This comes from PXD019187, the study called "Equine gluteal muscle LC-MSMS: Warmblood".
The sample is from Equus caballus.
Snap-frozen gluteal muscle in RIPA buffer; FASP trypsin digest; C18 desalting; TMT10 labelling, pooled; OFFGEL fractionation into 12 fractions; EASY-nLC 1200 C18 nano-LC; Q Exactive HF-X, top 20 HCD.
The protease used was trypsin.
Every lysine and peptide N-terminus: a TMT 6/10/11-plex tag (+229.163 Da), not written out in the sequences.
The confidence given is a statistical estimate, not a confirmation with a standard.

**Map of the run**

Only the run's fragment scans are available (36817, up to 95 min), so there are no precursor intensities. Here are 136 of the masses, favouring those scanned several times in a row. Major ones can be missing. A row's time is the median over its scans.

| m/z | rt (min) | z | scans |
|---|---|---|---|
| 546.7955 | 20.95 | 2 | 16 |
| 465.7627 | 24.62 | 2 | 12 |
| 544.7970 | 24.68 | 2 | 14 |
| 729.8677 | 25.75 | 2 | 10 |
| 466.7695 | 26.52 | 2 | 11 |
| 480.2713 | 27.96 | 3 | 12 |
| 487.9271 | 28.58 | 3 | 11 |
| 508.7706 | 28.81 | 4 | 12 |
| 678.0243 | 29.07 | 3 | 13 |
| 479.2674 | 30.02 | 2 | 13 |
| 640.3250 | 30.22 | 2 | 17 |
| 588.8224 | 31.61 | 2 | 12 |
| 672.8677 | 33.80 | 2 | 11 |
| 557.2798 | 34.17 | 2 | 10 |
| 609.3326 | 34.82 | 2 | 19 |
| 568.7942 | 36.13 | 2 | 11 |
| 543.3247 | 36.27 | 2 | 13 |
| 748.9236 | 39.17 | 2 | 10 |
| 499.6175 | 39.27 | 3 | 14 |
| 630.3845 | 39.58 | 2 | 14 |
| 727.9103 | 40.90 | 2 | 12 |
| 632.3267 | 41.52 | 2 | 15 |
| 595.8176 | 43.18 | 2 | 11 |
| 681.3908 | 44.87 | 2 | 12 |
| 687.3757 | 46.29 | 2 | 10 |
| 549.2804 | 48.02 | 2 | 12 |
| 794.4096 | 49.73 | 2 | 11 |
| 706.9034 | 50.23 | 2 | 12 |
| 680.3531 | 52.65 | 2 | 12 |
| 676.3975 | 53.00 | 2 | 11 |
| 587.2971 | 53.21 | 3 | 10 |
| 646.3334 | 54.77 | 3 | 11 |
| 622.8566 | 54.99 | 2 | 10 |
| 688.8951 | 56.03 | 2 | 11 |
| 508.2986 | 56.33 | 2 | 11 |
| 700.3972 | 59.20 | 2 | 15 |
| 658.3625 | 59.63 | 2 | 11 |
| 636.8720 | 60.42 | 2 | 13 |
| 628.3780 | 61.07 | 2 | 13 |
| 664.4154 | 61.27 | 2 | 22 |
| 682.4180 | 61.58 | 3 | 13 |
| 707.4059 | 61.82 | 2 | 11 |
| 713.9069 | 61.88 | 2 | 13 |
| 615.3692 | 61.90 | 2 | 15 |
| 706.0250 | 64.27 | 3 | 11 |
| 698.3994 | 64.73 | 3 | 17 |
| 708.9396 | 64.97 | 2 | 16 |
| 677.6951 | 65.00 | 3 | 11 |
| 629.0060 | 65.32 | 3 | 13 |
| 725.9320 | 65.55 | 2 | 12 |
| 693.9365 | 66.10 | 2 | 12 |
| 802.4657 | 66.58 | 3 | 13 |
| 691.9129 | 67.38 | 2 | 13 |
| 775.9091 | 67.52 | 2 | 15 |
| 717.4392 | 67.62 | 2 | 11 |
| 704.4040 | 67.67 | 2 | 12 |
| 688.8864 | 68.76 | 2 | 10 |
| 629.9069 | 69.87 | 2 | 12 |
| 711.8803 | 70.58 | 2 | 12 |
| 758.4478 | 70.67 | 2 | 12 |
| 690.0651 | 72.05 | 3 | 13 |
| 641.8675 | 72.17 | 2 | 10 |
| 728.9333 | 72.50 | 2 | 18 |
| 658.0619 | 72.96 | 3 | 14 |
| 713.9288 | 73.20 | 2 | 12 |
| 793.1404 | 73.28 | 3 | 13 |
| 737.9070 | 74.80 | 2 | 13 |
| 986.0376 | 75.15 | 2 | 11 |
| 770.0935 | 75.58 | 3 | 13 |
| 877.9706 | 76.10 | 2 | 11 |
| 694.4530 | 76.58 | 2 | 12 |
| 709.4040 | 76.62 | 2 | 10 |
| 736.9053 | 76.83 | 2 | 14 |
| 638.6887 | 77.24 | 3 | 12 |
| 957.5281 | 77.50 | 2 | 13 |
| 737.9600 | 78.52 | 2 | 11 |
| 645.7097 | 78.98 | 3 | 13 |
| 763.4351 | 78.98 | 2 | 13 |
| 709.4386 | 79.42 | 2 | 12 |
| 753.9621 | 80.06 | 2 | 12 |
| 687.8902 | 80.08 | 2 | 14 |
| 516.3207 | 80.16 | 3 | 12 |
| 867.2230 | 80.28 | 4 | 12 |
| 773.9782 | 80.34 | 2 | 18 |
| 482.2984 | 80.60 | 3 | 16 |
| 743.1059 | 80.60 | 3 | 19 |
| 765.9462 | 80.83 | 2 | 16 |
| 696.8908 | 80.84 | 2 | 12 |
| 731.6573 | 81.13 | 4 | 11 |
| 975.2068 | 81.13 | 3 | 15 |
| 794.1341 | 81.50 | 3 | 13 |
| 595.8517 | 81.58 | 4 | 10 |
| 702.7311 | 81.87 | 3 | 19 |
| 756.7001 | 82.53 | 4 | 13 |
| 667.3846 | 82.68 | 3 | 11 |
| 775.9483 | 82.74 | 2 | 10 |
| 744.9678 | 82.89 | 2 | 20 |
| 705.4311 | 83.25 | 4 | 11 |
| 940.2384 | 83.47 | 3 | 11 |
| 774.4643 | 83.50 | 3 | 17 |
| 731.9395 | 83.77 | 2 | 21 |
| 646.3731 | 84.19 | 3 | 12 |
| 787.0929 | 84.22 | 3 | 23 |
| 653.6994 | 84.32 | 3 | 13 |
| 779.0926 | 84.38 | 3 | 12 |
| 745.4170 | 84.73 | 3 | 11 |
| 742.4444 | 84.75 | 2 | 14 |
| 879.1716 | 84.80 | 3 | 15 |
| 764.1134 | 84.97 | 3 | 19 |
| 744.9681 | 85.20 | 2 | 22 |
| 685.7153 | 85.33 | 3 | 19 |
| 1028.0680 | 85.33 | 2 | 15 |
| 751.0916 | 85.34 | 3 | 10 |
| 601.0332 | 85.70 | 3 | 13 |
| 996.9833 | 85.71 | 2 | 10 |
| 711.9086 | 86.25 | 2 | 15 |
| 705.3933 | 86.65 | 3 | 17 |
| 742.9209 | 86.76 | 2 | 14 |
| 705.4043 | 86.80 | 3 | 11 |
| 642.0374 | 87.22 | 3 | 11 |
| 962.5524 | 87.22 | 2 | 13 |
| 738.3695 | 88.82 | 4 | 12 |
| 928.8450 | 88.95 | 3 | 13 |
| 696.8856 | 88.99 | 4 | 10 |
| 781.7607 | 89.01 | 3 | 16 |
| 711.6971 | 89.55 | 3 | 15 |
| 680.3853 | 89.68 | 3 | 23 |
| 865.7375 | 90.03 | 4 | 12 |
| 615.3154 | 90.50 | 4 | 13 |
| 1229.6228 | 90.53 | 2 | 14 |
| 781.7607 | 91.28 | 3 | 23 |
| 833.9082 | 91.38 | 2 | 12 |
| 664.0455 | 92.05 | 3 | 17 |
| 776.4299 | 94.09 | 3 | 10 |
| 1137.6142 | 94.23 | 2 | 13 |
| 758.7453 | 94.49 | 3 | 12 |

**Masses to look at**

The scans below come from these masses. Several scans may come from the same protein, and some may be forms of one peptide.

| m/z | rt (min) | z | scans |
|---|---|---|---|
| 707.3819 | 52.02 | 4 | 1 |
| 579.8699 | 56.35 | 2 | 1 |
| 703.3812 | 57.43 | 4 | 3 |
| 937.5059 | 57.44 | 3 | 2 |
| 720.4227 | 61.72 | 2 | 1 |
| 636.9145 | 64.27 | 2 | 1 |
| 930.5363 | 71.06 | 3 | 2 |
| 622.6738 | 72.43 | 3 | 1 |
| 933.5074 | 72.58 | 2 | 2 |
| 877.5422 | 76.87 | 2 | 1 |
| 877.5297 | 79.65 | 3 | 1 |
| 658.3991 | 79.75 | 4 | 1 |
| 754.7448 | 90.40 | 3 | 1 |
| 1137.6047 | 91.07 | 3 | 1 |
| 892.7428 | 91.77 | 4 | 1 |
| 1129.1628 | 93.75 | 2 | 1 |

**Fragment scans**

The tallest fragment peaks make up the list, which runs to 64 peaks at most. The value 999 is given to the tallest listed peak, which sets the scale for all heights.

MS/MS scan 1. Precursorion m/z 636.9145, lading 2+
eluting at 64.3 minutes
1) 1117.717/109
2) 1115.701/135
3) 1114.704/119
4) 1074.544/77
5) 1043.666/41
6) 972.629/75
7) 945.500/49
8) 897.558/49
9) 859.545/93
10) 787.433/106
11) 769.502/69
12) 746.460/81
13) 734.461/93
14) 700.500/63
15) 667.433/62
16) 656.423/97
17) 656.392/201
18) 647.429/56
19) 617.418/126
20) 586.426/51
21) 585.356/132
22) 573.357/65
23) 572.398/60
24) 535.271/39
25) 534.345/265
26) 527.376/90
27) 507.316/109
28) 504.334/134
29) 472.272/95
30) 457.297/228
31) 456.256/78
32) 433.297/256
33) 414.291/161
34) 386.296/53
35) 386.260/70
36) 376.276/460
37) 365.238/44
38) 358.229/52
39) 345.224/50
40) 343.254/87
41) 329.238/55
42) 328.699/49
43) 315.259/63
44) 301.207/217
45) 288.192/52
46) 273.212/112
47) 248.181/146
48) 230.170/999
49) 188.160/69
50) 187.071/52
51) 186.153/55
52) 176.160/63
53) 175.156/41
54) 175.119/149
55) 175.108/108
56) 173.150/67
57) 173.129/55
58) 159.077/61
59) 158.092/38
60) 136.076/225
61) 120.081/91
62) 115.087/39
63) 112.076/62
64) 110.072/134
Sequence: ALLELQK
Est. probability: 99%
Peaks accounted for:
  230.170 tag ion
  273.212 a1
  301.207 b1
  376.276 y1
  386.296 a2
  414.291 b2
  504.334 y2
  527.376 b3
  617.418 y3
  656.423 b4
  746.460 y4
  769.502 b5
  859.545 y5
  897.558 b6
  972.629 y6

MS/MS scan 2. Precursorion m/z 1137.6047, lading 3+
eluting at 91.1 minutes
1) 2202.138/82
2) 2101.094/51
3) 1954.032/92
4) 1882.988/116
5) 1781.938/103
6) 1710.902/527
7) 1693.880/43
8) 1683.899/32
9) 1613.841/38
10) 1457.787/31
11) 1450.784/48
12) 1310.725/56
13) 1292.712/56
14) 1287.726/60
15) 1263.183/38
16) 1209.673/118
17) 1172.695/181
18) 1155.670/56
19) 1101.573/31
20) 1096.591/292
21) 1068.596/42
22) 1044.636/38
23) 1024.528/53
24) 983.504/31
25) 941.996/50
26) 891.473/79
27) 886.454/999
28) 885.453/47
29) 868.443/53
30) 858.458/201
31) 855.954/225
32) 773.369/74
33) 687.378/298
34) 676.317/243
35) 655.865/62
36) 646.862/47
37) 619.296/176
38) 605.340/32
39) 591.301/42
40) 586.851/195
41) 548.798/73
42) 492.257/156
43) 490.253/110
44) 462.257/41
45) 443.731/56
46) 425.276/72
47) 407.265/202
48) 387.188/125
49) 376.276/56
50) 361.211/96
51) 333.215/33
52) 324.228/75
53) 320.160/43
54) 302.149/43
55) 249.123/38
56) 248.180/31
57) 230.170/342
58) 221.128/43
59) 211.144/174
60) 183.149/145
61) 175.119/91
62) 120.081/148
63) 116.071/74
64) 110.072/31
Sequence: MEEGPLPLLTFATAPYYDQKPGTSGLR
Est. probability: 99%
Peaks accounted for:
  120.081 F immonium
  175.119 y1
  183.149 int(PL-CO)
  211.144 int(PL)
  221.128 int(TF-CO)
  230.170 tag ion
  249.123 int(TF)
  302.149 int(TFA-H2O)
  320.160 int(TFA)
  324.228 int(LPL)
  333.215 a1
  361.211 b1
  425.276 int(PLLT)
  462.257 a2
  490.253 b2
  586.851 y9++
  591.301 a3
  619.296 b3
  676.317 b4
  687.378 y7
  773.369 b5
  855.954 y13++
  858.458 a6
  868.443 b6-H2O
  886.454 b6
  891.473 y14++
  941.996 y15++
  983.504 b7
  1024.528 int(PYYDQK)
  1044.636 y8
  1068.596 a8
  1096.591 b8
  1101.573 y18++
  1155.670 y9-NH3
  1172.695 y9
  1209.673 b9
  1263.183 y21++
  1287.726 y10
  1292.712 b10-H2O
  1310.725 b10
  1450.784 y11
  1457.787 b11
  1613.841 y12
  1693.880 y13-NH3
  1710.902 y13
  1781.938 y14
  1882.988 y15
  1954.032 y16
  2101.094 y17
  2202.138 y18

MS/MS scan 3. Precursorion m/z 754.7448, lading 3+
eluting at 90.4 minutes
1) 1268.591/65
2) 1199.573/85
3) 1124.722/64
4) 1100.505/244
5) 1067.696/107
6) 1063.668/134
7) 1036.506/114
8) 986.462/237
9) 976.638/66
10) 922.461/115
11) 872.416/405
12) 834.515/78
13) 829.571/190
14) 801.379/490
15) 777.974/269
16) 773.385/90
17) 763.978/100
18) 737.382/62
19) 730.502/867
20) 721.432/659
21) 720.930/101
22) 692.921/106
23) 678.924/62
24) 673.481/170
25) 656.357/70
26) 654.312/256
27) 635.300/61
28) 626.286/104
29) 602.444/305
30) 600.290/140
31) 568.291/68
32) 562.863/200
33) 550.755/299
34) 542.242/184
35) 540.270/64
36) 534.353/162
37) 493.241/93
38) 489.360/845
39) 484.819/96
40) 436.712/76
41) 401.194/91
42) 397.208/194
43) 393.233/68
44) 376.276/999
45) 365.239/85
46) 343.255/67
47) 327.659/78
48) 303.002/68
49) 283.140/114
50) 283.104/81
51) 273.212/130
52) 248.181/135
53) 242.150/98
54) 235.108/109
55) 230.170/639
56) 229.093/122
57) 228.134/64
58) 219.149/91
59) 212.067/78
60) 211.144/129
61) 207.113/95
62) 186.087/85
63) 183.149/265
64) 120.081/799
Sequence: YM(+15.99)GGFANNVSFVGALLK
Est. probability: 99%
Peaks accounted for:
  120.081 F immonium
  186.087 int(AN)
  207.113 int(SF-CO)
  228.134 int(VGA)
  229.093 int(NN)
  230.170 tag ion
  235.108 int(SF)
  242.150 int(GAL)
  365.239 a1
  376.276 y1
  393.233 b1
  489.360 y2
  540.270 b2
  602.444 y3
  654.312 b4
  673.481 y4
  730.502 y5
  737.382 b5-CH4SO
  773.385 a5
  801.379 b5
  829.571 y6
  872.416 b6
  922.461 b7-CH4SO
  976.638 y7
  986.462 b7
  1036.506 b8-CH4SO
  1063.668 y8
  1100.505 b8
  1199.573 b9
  1268.591 b10-H2O

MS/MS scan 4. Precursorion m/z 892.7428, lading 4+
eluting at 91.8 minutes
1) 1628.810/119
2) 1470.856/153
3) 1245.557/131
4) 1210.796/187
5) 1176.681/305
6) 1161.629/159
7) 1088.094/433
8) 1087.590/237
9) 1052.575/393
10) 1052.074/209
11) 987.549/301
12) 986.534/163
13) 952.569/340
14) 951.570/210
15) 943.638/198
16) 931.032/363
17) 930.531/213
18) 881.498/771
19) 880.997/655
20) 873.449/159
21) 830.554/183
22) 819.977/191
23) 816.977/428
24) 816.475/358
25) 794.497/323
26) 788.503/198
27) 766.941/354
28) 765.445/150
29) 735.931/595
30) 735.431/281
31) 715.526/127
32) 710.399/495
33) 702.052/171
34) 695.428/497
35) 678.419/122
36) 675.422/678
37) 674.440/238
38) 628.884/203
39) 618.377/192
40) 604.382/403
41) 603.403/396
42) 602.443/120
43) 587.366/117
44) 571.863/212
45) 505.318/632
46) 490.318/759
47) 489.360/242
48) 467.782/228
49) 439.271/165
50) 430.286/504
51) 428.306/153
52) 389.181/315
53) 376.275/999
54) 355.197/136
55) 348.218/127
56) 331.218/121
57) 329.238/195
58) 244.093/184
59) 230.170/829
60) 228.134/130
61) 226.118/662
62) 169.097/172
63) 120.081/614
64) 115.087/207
Sequence: TGLSLKDMDLVEVNEAFAPQYLAVEK
Est. probability: 99%
Peaks accounted for:
  120.081 F immonium
  230.170 tag ion
  331.218 b1
  376.275 y1
  389.181 int(PQY)
  505.318 y2
  587.366 b7++
  604.382 y3
  675.422 y4
  710.399 b9++
  766.941 b10++
  788.503 y5
  816.475 b11++
  816.977 b11++ iso1
  880.997 b12++
  881.498 b12++ iso1
  930.531 b13++
  931.032 b13++ iso1
  951.570 y6
  987.549 b14++
  1052.074 b15++
  1052.575 b15++ iso1
  1087.590 b16++
  1088.094 b16++ iso1
  1176.681 y8

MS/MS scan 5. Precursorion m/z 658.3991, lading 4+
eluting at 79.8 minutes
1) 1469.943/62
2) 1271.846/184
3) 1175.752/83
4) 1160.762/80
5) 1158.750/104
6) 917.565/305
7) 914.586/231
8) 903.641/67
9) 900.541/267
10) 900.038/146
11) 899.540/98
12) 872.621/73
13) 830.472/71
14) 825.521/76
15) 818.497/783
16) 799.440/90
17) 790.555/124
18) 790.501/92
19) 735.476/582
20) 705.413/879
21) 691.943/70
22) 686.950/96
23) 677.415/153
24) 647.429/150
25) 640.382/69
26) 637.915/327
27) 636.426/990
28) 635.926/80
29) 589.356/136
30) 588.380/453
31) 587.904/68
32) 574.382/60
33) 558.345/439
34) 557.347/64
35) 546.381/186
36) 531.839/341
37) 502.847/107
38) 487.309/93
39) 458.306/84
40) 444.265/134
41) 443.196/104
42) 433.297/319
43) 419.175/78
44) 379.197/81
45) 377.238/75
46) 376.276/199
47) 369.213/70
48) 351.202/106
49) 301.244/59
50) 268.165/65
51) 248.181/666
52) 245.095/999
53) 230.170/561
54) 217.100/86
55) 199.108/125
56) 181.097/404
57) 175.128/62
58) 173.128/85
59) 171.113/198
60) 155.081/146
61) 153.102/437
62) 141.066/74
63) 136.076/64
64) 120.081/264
Sequence: GISAFLVPM(+15.99)PTPGLTLGKK
Est. probability: 98%
Peaks accounted for:
  120.081 F immonium
  230.170 tag ion
  268.165 int(PGL)
  369.213 int(TPGL)
  376.276 y1
  443.196 int(PM(+15.99)PT)
  458.306 y9+++
  487.309 b3
  502.847 y5++
  558.345 b4
  587.904 y7++
  636.426 y8++
  677.415 a5
  686.950 y9++
  705.413 b5
  735.476 y10++
  790.501 a6
  790.555 y3
  818.497 b6
  903.641 y4
  917.565 b7
  1271.846 y8
  1469.943 y10

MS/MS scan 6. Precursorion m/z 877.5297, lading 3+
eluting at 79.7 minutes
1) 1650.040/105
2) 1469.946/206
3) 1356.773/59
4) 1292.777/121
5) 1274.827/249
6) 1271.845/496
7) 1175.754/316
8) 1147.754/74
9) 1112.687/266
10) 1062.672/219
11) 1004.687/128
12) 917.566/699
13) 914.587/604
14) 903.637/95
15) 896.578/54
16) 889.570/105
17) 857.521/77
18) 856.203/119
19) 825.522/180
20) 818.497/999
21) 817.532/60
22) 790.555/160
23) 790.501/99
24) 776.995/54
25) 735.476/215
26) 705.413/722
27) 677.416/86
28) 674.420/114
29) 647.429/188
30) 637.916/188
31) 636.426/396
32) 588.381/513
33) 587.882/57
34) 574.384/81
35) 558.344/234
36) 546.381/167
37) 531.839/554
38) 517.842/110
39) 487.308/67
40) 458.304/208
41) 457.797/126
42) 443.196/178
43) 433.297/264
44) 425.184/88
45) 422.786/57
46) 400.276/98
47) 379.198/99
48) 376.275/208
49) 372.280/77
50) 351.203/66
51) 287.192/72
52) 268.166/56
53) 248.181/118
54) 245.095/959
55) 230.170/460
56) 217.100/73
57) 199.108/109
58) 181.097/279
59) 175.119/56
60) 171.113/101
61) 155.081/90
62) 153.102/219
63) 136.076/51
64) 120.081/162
The same neutral mass as scan 5, in a different charge state and at about the same time. The peaks in common include that scan's b7, y1, y3, y4, y8, y8++, y10 and y10++.
Sequence: GISAFLVPM(+15.99)PTPGLTLGKK
Est. probability: 99%
Peaks accounted for:
  120.081 F immonium
  230.170 tag ion
  268.166 int(PGL)
  287.192 b1
  372.280 a2
  376.275 y1
  400.276 b2
  443.196 int(PM(+15.99)PT)
  487.308 b3
  558.344 b4
  636.426 y8++
  677.416 a5
  705.413 b5
  735.476 y10++
  790.501 a6
  790.555 y3
  818.497 b6
  825.522 y12-CH4SO++
  856.203 prec-CH4SO+++
  857.521 y12++
  889.570 a7
  903.637 y4
  917.566 b7
  1004.687 y5
  1271.845 y8
  1469.946 y10
  1650.040 y12-CH4SO

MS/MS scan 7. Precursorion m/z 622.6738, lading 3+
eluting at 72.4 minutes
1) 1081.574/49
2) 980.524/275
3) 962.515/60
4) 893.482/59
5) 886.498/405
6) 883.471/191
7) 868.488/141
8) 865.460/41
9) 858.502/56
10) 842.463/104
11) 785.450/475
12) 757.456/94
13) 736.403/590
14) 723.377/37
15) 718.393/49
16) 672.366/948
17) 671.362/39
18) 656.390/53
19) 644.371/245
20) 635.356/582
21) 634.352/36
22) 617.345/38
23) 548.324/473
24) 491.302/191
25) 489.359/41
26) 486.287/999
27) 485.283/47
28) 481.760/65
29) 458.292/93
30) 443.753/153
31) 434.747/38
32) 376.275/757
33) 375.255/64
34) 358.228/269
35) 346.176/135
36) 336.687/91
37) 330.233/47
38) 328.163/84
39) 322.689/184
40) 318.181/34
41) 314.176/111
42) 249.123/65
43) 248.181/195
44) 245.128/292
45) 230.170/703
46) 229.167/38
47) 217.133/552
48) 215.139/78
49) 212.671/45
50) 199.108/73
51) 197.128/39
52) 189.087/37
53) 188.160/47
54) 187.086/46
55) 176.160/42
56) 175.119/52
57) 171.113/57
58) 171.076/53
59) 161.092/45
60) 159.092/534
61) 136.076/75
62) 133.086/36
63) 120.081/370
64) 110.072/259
Sequence: QQWITPFTSGDK
Est. probability: 99%
Peaks accounted for:
  120.081 F immonium
  159.092 W immonium
  161.092 int(TS-CO)
  171.076 int(TS-H2O)
  171.113 int(TP-CO)
  189.087 int(TS)
  197.128 int(IT-H2O)
  199.108 int(TP)
  215.139 int(IT)
  217.133 int(PF-CO)
  230.170 tag ion
  245.128 int(PF)
  249.123 int(FT)
  318.181 y4++
  328.163 int(TPF-H2O)
  330.233 a1
  346.176 int(TPF)
  358.228 b1
  376.275 y1
  458.292 a2
  481.760 y7-H2O++
  486.287 b2
  491.302 y2
  548.324 y3
  617.345 y4-H2O
  635.356 y4
  644.371 a3
  672.366 b3
  718.393 y5-H2O
  736.403 y5
  757.456 a4
  785.450 b4
  858.502 a5
  865.460 y6-H2O
  868.488 b5-H2O
  883.471 y6
  886.498 b5
  962.515 y7-H2O
  980.524 y7
  1081.574 y8

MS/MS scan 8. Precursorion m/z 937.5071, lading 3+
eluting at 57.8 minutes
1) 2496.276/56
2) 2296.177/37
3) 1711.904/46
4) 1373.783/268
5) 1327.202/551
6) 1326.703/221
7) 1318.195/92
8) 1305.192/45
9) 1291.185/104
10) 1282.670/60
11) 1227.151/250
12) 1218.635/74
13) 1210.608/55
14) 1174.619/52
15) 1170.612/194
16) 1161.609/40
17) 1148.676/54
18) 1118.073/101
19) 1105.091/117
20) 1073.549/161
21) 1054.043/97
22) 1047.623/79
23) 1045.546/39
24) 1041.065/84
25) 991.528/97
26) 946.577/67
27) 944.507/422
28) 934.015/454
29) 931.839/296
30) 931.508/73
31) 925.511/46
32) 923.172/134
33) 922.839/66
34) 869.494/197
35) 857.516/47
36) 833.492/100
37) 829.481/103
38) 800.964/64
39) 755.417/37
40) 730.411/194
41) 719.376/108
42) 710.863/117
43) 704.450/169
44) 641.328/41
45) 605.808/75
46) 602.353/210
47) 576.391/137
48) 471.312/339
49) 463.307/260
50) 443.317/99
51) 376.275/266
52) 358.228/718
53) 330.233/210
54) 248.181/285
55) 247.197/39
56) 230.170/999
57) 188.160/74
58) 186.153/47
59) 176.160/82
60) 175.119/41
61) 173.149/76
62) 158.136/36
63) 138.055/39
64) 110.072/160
Sequence: QIMQVDEHARPQTTLEQLSK
Est. probability: 99%
Peaks accounted for:
  110.072 H immonium
  230.170 tag ion
  330.233 a1
  358.228 b1
  376.275 y1
  443.317 a2
  463.307 y2
  471.312 b2
  576.391 y3
  602.353 b3
  605.808 b8++
  641.328 b9++
  704.450 y4
  710.863 b10-NH3++
  719.376 b10++
  730.411 b4
  800.964 y12++
  829.481 b5
  833.492 y5
  869.494 y13++
  931.508 prec-H2O+++
  931.839 prec-NH3+++
  934.015 y14++
  944.507 b6
  946.577 y6
  991.528 y15++
  1041.065 y16++
  1045.546 a7
  1047.623 y7
  1054.043 b16++
  1073.549 b7
  1105.091 y17++
  1118.073 b17++
  1148.676 y8
  1161.609 y18-H2O++
  1170.612 y18++
  1174.619 b18++
  1210.608 b8
  1218.635 y19-NH3++
  1227.151 y19++
  1373.783 y10

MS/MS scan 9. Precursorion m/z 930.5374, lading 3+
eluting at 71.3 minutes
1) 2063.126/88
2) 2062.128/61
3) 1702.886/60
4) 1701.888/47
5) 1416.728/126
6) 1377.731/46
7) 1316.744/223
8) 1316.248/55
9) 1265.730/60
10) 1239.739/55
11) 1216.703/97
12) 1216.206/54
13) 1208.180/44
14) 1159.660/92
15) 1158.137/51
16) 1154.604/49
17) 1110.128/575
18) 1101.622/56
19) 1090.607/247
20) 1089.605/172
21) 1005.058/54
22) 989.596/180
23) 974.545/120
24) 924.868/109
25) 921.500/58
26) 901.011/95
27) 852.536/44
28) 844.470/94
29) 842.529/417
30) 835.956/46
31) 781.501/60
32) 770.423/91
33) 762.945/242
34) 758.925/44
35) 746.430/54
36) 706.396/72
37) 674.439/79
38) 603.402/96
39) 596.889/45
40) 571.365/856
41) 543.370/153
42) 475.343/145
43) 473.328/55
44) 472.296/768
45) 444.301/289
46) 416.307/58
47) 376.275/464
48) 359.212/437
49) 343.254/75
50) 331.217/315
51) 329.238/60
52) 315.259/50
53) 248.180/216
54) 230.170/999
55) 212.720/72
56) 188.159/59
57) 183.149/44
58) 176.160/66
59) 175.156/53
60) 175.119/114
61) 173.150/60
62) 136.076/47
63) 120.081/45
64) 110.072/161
Sequence: ELVPIAAQVDREHLFPAAQVK
Est. probability: 99%
Peaks accounted for:
  110.072 H immonium
  120.081 F immonium
  230.170 tag ion
  331.217 a1
  359.212 b1
  376.275 y1
  444.301 a2
  472.296 b2
  475.343 y2
  543.370 a3
  571.365 b3
  603.402 y3
  674.439 y4
  762.945 y11++
  781.501 b5
  835.956 b13-NH3++
  842.529 y6
  844.470 b13++
  852.536 b6
  901.011 b14++
  924.868 prec-NH3+++
  974.545 b15++
  989.596 y7
  1005.058 y16++
  1101.622 y18-NH3++
  1110.128 y18++
  1158.137 b19++
  1159.660 y19++
  1216.206 y20++
  1216.703 y20++ iso1
  1239.739 y9
  1265.730 b10

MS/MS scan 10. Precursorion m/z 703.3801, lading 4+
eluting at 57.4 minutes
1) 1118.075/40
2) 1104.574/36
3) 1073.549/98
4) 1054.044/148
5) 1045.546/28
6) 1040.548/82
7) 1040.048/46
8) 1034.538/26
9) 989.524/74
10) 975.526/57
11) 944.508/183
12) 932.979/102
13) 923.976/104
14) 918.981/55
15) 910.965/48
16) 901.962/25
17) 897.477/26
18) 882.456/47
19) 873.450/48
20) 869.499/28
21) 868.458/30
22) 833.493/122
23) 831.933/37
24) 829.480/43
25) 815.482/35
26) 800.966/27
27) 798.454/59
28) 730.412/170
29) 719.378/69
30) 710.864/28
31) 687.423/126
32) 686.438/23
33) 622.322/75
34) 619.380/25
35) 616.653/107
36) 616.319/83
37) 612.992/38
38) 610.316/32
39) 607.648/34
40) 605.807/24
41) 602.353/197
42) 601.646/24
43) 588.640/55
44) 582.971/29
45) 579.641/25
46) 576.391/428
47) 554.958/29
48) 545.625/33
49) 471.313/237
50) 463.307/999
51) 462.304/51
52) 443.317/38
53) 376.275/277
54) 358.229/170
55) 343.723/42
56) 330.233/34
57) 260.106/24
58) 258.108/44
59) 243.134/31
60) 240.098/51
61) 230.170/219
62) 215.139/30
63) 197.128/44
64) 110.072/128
Same neutral mass as scan 8, in a different charge state and at about the same time. Shared peaks include that scan's b16++, b17++, y1, y2, y3, y5, y12++ and y13++.
Sequence: QIMQVDEHARPQTTLEQLSK
Est. probability: 99%
Peaks accounted for:
  110.072 H immonium
  197.128 int(TL-H2O)
  215.139 int(TL)
  230.170 tag ion
  240.098 int(EQ-H2O)
  243.134 int(LE)
  258.108 int(EQ)
  260.106 int(MQ)
  330.233 a1
  343.723 y4-H2O++
  358.229 b1
  376.275 y1
  443.317 a2
  463.307 y2
  471.313 b2
  554.958 b12+++
  576.391 y3
  588.640 b13+++
  602.353 b3
  605.807 b8++
  622.322 b14+++
  686.438 y4-H2O
  710.864 b10-NH3++
  719.378 b10++
  730.412 b4
  800.966 y12++
  815.482 y5-H2O
  829.480 b5
  831.933 b12++
  833.493 y5
  869.499 y13++
  873.450 b13-H2O++
  882.456 b13++
  923.976 b14-H2O++
  932.979 b14++
  944.508 b6
  989.524 b15++
  1045.546 a7
  1054.044 b16++
  1073.549 b7
  1118.075 b17++

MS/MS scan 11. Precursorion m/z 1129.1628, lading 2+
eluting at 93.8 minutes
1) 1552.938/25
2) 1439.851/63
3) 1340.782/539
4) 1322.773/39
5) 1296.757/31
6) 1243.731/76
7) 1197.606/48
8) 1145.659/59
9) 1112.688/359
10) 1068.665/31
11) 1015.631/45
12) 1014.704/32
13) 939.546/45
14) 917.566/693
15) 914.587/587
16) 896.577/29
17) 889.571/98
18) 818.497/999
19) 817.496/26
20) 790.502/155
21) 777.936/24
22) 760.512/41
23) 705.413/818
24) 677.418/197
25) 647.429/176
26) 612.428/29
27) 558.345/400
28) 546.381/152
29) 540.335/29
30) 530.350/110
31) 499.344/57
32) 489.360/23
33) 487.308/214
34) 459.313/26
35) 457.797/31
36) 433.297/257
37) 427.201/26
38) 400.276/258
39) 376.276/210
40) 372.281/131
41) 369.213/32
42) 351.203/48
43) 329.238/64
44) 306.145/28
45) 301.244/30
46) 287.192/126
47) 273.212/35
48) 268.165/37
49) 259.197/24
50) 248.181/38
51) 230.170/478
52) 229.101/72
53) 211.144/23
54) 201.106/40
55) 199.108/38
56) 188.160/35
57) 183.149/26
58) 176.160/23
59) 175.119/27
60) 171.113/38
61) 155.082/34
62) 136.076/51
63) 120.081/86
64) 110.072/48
Against scan 6, this peptide measures about 373.26 Da lighter. The peaks in common include that scan's b1, b2, b3, b4, b5, b6, b7 and y1.
Sequence: GISAFLVPMPTPGLTLGK
Est. probability: 99%
Peaks accounted for:
  120.081 F immonium
  155.082 int(PG)
  171.113 int(GL)
  199.108 int(PT)
  201.106 int(PM-CO)
  229.101 int(PM)
  230.170 tag ion
  259.197 a1
  268.165 int(PGL)
  287.192 b1
  306.145 int(SAF)
  369.213 int(TPGL)
  372.281 a2
  376.276 y1
  400.276 b2
  427.201 int(PMPT)
  433.297 y2
  459.313 a3
  487.308 b3
  530.350 a4
  540.335 b4-H2O
  546.381 y3
  558.345 b4
  647.429 y4
  677.418 a5
  705.413 b5
  760.512 y5
  790.502 a6
  818.497 b6
  889.571 a7
  896.577 y7-H2O
  914.587 y7
  917.566 b7
  1015.631 y8
  1112.688 y9
  1145.659 b9
  1243.731 y10
  1322.773 y11-H2O
  1340.782 y11
  1439.851 y12
  1552.938 y13

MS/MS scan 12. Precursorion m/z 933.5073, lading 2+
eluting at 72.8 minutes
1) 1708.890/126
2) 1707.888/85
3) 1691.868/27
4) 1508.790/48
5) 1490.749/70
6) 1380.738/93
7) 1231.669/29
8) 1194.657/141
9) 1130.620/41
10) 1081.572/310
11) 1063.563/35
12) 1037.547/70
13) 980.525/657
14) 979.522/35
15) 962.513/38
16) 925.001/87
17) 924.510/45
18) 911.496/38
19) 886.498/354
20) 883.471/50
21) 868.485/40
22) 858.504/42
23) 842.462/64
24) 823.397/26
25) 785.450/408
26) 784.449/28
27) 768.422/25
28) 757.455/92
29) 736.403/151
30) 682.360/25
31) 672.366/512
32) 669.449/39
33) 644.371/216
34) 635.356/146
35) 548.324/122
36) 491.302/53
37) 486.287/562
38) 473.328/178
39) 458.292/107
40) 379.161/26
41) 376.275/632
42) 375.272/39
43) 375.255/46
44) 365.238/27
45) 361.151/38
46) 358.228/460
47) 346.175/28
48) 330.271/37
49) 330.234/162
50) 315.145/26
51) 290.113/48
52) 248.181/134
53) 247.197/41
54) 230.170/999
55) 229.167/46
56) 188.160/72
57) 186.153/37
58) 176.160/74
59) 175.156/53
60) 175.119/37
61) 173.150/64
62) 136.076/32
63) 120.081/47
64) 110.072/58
Same neutral mass as scan 7, in a different charge state and at about the same time. Shared peaks include that scan's y1, y2, y3, y4, y5, y6, y7 and y8.
Sequence: QQWITPFTSGDK
Est. probability: 99%
Peaks accounted for:
  120.081 F immonium
  230.170 tag ion
  315.145 int(QW)
  330.234 a1
  346.175 int(TPF)
  358.228 b1
  376.275 y1
  458.292 a2
  486.287 b2
  491.302 y2
  548.324 y3
  635.356 y4
  644.371 a3
  672.366 b3
  682.360 y10-NH3++
  736.403 y5
  757.455 a4
  768.422 b4-NH3
  785.450 b4
  858.504 a5
  868.485 b5-H2O
  883.471 y6
  886.498 b5
  924.510 prec-H2O++
  925.001 prec-NH3++
  962.513 y7-H2O
  980.525 y7
  1063.563 y8-H2O
  1081.572 y8
  1130.620 b7
  1194.657 y9
  1231.669 b8
  1380.738 y10
  1490.749 b11
  1508.790 y11

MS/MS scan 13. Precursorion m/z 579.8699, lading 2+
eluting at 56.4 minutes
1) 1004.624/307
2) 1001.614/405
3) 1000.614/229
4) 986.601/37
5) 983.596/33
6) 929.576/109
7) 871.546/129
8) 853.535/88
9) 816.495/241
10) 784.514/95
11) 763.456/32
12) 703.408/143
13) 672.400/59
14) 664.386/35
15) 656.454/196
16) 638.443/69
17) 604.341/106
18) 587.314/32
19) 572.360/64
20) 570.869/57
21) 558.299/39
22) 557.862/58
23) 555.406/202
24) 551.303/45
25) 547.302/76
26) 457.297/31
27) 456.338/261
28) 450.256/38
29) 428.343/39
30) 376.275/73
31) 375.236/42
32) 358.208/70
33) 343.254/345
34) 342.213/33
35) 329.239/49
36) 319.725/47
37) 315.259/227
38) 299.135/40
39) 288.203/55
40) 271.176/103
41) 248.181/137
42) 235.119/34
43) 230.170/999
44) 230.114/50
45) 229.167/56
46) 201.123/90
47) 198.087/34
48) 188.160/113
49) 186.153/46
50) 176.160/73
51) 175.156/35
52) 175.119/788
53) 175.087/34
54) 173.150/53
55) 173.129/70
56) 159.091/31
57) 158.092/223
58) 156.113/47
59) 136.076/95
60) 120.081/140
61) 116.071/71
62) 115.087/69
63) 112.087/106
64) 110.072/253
Sequence: LLVTQSIR
Est. probability: 99%
Peaks accounted for:
  112.087 R-NH3 immonium
  158.092 y1-NH3
  173.129 int(VT-CO)
  175.119 y1
  201.123 int(VT)
  230.114 int(TQ)
  230.170 tag ion
  271.176 y2-NH3
  288.203 y2
  315.259 a1
  343.254 b1
  358.208 y3-NH3
  375.236 y3
  428.343 a2
  456.338 b2
  555.406 b3
  570.869 prec-H2O++
  587.314 y5-NH3
  604.341 y5
  638.443 b4-H2O
  656.454 b4
  703.408 y6
  784.514 b5
  816.495 y7
  853.535 b6-H2O
  871.546 b6

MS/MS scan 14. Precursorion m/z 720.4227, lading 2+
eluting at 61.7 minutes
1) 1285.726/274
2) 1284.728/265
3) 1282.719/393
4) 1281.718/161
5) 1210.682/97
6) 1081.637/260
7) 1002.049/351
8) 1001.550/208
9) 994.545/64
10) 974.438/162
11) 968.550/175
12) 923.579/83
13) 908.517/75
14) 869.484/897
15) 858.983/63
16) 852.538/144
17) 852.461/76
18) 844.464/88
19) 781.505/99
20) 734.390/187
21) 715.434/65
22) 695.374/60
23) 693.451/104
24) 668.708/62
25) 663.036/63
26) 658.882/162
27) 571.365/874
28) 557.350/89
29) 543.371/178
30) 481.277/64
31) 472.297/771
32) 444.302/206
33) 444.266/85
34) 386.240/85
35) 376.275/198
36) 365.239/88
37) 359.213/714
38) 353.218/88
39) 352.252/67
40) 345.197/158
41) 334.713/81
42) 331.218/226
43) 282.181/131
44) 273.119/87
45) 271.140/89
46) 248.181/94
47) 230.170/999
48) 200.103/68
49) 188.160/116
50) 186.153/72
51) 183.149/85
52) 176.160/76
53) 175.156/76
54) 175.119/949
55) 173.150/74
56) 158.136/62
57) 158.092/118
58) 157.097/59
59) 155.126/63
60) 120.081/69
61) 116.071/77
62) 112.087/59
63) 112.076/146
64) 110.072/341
Against scan 9, this peptide measures about 1349.76 Da lighter. Recurring here: scan 9's b1, b2, b3, b5 and b6.
Sequence: ELVPIAAQVDR
Est. probability: 99%
Peaks accounted for:
  112.087 R-NH3 immonium
  158.092 y1-NH3
  175.119 y1
  200.103 int(AQ)
  230.170 tag ion
  271.140 int(AAQ)
  273.119 y2-NH3
  282.181 int(PIA)
  331.218 a1
  353.218 int(PIAA)
  359.213 b1
  444.302 a2
  472.297 b2
  481.277 int(PIAAQ)
  543.371 a3
  571.365 b3
  781.505 b5
  852.461 y8-NH3
  852.538 b6
  869.484 y8
  923.579 b7
  968.550 y9
  1081.637 y10

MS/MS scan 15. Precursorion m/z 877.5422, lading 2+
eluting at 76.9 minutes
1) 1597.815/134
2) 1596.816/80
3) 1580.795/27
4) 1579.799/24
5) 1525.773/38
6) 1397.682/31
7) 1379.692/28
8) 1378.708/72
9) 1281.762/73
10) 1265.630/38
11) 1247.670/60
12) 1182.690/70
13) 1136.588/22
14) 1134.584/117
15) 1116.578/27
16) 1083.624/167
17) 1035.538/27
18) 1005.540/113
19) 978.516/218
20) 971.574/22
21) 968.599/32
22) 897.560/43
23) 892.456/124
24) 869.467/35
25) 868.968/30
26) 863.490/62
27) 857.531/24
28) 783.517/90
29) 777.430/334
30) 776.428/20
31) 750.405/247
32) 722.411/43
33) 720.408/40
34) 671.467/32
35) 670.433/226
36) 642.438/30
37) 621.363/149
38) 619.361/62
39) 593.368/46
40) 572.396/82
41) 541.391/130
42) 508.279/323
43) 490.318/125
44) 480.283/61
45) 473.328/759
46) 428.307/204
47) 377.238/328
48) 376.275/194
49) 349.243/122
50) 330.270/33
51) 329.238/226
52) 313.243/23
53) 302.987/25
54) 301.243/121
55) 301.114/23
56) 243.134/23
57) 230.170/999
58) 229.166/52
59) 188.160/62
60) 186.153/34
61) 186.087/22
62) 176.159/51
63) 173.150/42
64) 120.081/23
Sequence: VVLELNADVVPK
Est. probability: 99%
Peaks accounted for:
  230.170 tag ion
  301.114 int(NAD)
  301.243 a1
  329.238 b1
  376.275 y1
  428.307 b2
  473.328 y2
  541.391 b3
  572.396 y3
  642.438 a4
  670.433 b4
  671.467 y4
  783.517 b5
  857.531 y6
  897.560 b6
  968.599 b7
  971.574 y7
  1083.624 b8
  1182.690 b9
  1281.762 b10
Likely interfering peptide: FMIELDGTENK, charge 2, m/z 877.97; its peaks: y2 490.318, b2 508.279, y3 619.361, b3 621.363, y4 720.408, b4 750.405, y5 777.430, b5 863.490, y6 892.456, b6 978.516, y7 1005.540, b7 1035.538, y8 1134.584, b8 1136.588, y9 1247.670, b9 1265.630, y10 1378.708

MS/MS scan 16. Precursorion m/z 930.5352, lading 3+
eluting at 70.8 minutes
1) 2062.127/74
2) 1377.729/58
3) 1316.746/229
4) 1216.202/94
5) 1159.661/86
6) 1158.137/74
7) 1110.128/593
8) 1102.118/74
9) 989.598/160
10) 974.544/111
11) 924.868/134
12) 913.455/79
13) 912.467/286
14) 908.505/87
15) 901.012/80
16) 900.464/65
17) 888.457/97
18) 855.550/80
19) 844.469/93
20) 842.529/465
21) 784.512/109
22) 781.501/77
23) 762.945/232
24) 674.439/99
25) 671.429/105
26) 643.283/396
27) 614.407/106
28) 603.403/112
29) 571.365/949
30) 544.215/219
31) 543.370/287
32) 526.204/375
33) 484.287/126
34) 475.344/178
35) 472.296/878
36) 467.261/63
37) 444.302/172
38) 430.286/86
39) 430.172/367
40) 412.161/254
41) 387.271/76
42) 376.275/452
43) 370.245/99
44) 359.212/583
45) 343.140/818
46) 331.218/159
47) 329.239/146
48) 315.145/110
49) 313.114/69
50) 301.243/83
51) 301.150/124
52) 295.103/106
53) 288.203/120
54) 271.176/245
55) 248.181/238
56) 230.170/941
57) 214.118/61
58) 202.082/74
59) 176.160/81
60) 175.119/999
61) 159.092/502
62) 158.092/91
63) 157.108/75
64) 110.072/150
Same precursor as scan 9 and at about the same time. Shared peaks include scan 9's y3, y4, y6, y7, y11++, y18++, y19++ and y20++.
Sequence: ELVPIAAQVDREHLFPAAQVK
Est. probability: 99%
Peaks accounted for:
  110.072 H immonium
  230.170 tag ion
  331.218 a1
  359.212 b1
  376.275 y1
  444.302 a2
  467.261 int(PAAQV)
  472.296 b2
  475.344 y2
  543.370 a3
  571.365 b3
  603.403 y3
  674.439 y4
  762.945 y11++
  781.501 b5
  842.529 y6
  844.469 b13++
  901.012 b14++
  924.868 prec-NH3+++
  974.544 b15++
  989.598 y7
  1110.128 y18++
  1158.137 b19++
  1159.661 y19++
  1216.202 y20++

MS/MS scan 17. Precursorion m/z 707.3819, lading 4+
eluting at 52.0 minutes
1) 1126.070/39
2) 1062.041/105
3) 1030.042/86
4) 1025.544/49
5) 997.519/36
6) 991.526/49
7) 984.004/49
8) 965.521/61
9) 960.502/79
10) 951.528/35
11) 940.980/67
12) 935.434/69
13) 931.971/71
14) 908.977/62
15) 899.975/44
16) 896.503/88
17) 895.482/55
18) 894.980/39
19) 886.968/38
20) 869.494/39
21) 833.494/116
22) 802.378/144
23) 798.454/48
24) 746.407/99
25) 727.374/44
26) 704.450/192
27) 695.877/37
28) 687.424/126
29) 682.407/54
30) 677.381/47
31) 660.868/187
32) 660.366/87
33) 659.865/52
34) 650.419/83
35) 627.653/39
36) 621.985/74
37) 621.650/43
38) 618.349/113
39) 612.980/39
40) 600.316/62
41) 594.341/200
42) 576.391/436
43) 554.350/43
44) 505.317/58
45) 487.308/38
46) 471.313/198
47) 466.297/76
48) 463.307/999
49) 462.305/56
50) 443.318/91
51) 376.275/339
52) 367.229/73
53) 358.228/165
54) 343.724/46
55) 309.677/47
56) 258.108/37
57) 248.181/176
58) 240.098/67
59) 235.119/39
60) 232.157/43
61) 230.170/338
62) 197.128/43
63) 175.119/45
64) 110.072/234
Relative to scan 8, the neutral mass is about 16.00 Da heavier. Recurring here: scan 8's b2, y1, y2, y3, y4, y5, y13++ and y15++. Moved by the same mass, divided by the ion's charge: scan 8's b3 to 618.349, b4 to 746.407, b6 to 960.502, b10++ to 727.374, b16++ to 1062.041.
Sequence: QIM(+15.99)QVDEHARPQTTLEQLSK
Est. probability: 99%
Peaks accounted for:
  110.072 H immonium
  230.170 tag ion
  232.157 y2++
  240.098 int(EQ-H2O)
  258.108 int(EQ)
  343.724 y4-H2O++
  358.228 b1
  376.275 y1
  443.318 a2
  463.307 y2
  471.313 b2
  554.350 b3-CH4SO
  576.391 y3
  618.349 b3
  627.653 b14+++
  682.407 b4-CH4SO
  687.424 y4-NH3
  704.450 y4
  727.374 b10++
  746.407 b4
  833.494 y5
  869.494 y13++
  896.503 b6-CH4SO
  931.971 b14-H2O++
  940.980 b14++
  960.502 b6
  991.526 y15++
  997.519 b15++
  1025.544 b7-CH4SO
  1062.041 b16++
  1126.070 b17++

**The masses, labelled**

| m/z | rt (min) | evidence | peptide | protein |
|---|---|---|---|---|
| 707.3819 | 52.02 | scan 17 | QIM(+15.99)QVDEHARPQTTLEQLSK | ACAA2 |
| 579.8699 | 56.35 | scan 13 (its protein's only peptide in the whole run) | LLVTQSIR | PDE4C (rests on one peptide) |
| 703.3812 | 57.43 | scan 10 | QIMQVDEHARPQTTLEQLSK | ACAA2 |
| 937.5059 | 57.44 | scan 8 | QIMQVDEHARPQTTLEQLSK | ACAA2 |
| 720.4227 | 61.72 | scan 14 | ELVPIAAQVDR | ACADS |
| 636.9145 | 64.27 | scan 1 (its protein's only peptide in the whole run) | ALLELQK | ITPA (rests on one peptide) |
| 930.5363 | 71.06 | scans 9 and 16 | ELVPIAAQVDREHLFPAAQVK | ACADS |
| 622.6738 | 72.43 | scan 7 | QQWITPFTSGDK | ACADS |
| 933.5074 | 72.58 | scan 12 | QQWITPFTSGDK | ACADS |
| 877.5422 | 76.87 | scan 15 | VVLELNADVVPK | PPIF |
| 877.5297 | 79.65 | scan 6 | GISAFLVPM(+15.99)PTPGLTLGKK | ACADS |
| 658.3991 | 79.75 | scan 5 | GISAFLVPM(+15.99)PTPGLTLGKK | ACADS |
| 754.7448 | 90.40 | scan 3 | YM(+15.99)GGFANNVSFVGALLK | NDUFB3 |
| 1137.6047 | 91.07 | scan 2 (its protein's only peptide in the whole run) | MEEGPLPLLTFATAPYYDQKPGTSGLR | PGM1 (rests on one peptide) |
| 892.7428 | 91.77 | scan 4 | TGLSLKDMDLVEVNEAFAPQYLAVEK | ACAA2 |
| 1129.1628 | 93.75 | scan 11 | GISAFLVPMPTPGLTLGK | ACADS |

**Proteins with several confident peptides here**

- Scans 4, 8, 10 and 17: 2 peptides of Mitochondrial 3-ketoacyl-CoA thiolase-like protein (ACAA2, K9K2H8). These scans cover residues 215-234 and 307-332 of its 397 residues.
- Scans 5, 6, 7, 9, 11, 12, 14 and 16: 5 peptides of Short-chain specific acyl-CoA dehydrogenase, mitochondrial (ACADS, A0A3Q2H021). These scans cover residues 52-72, 137-148 and 209-227 of its 412 residues.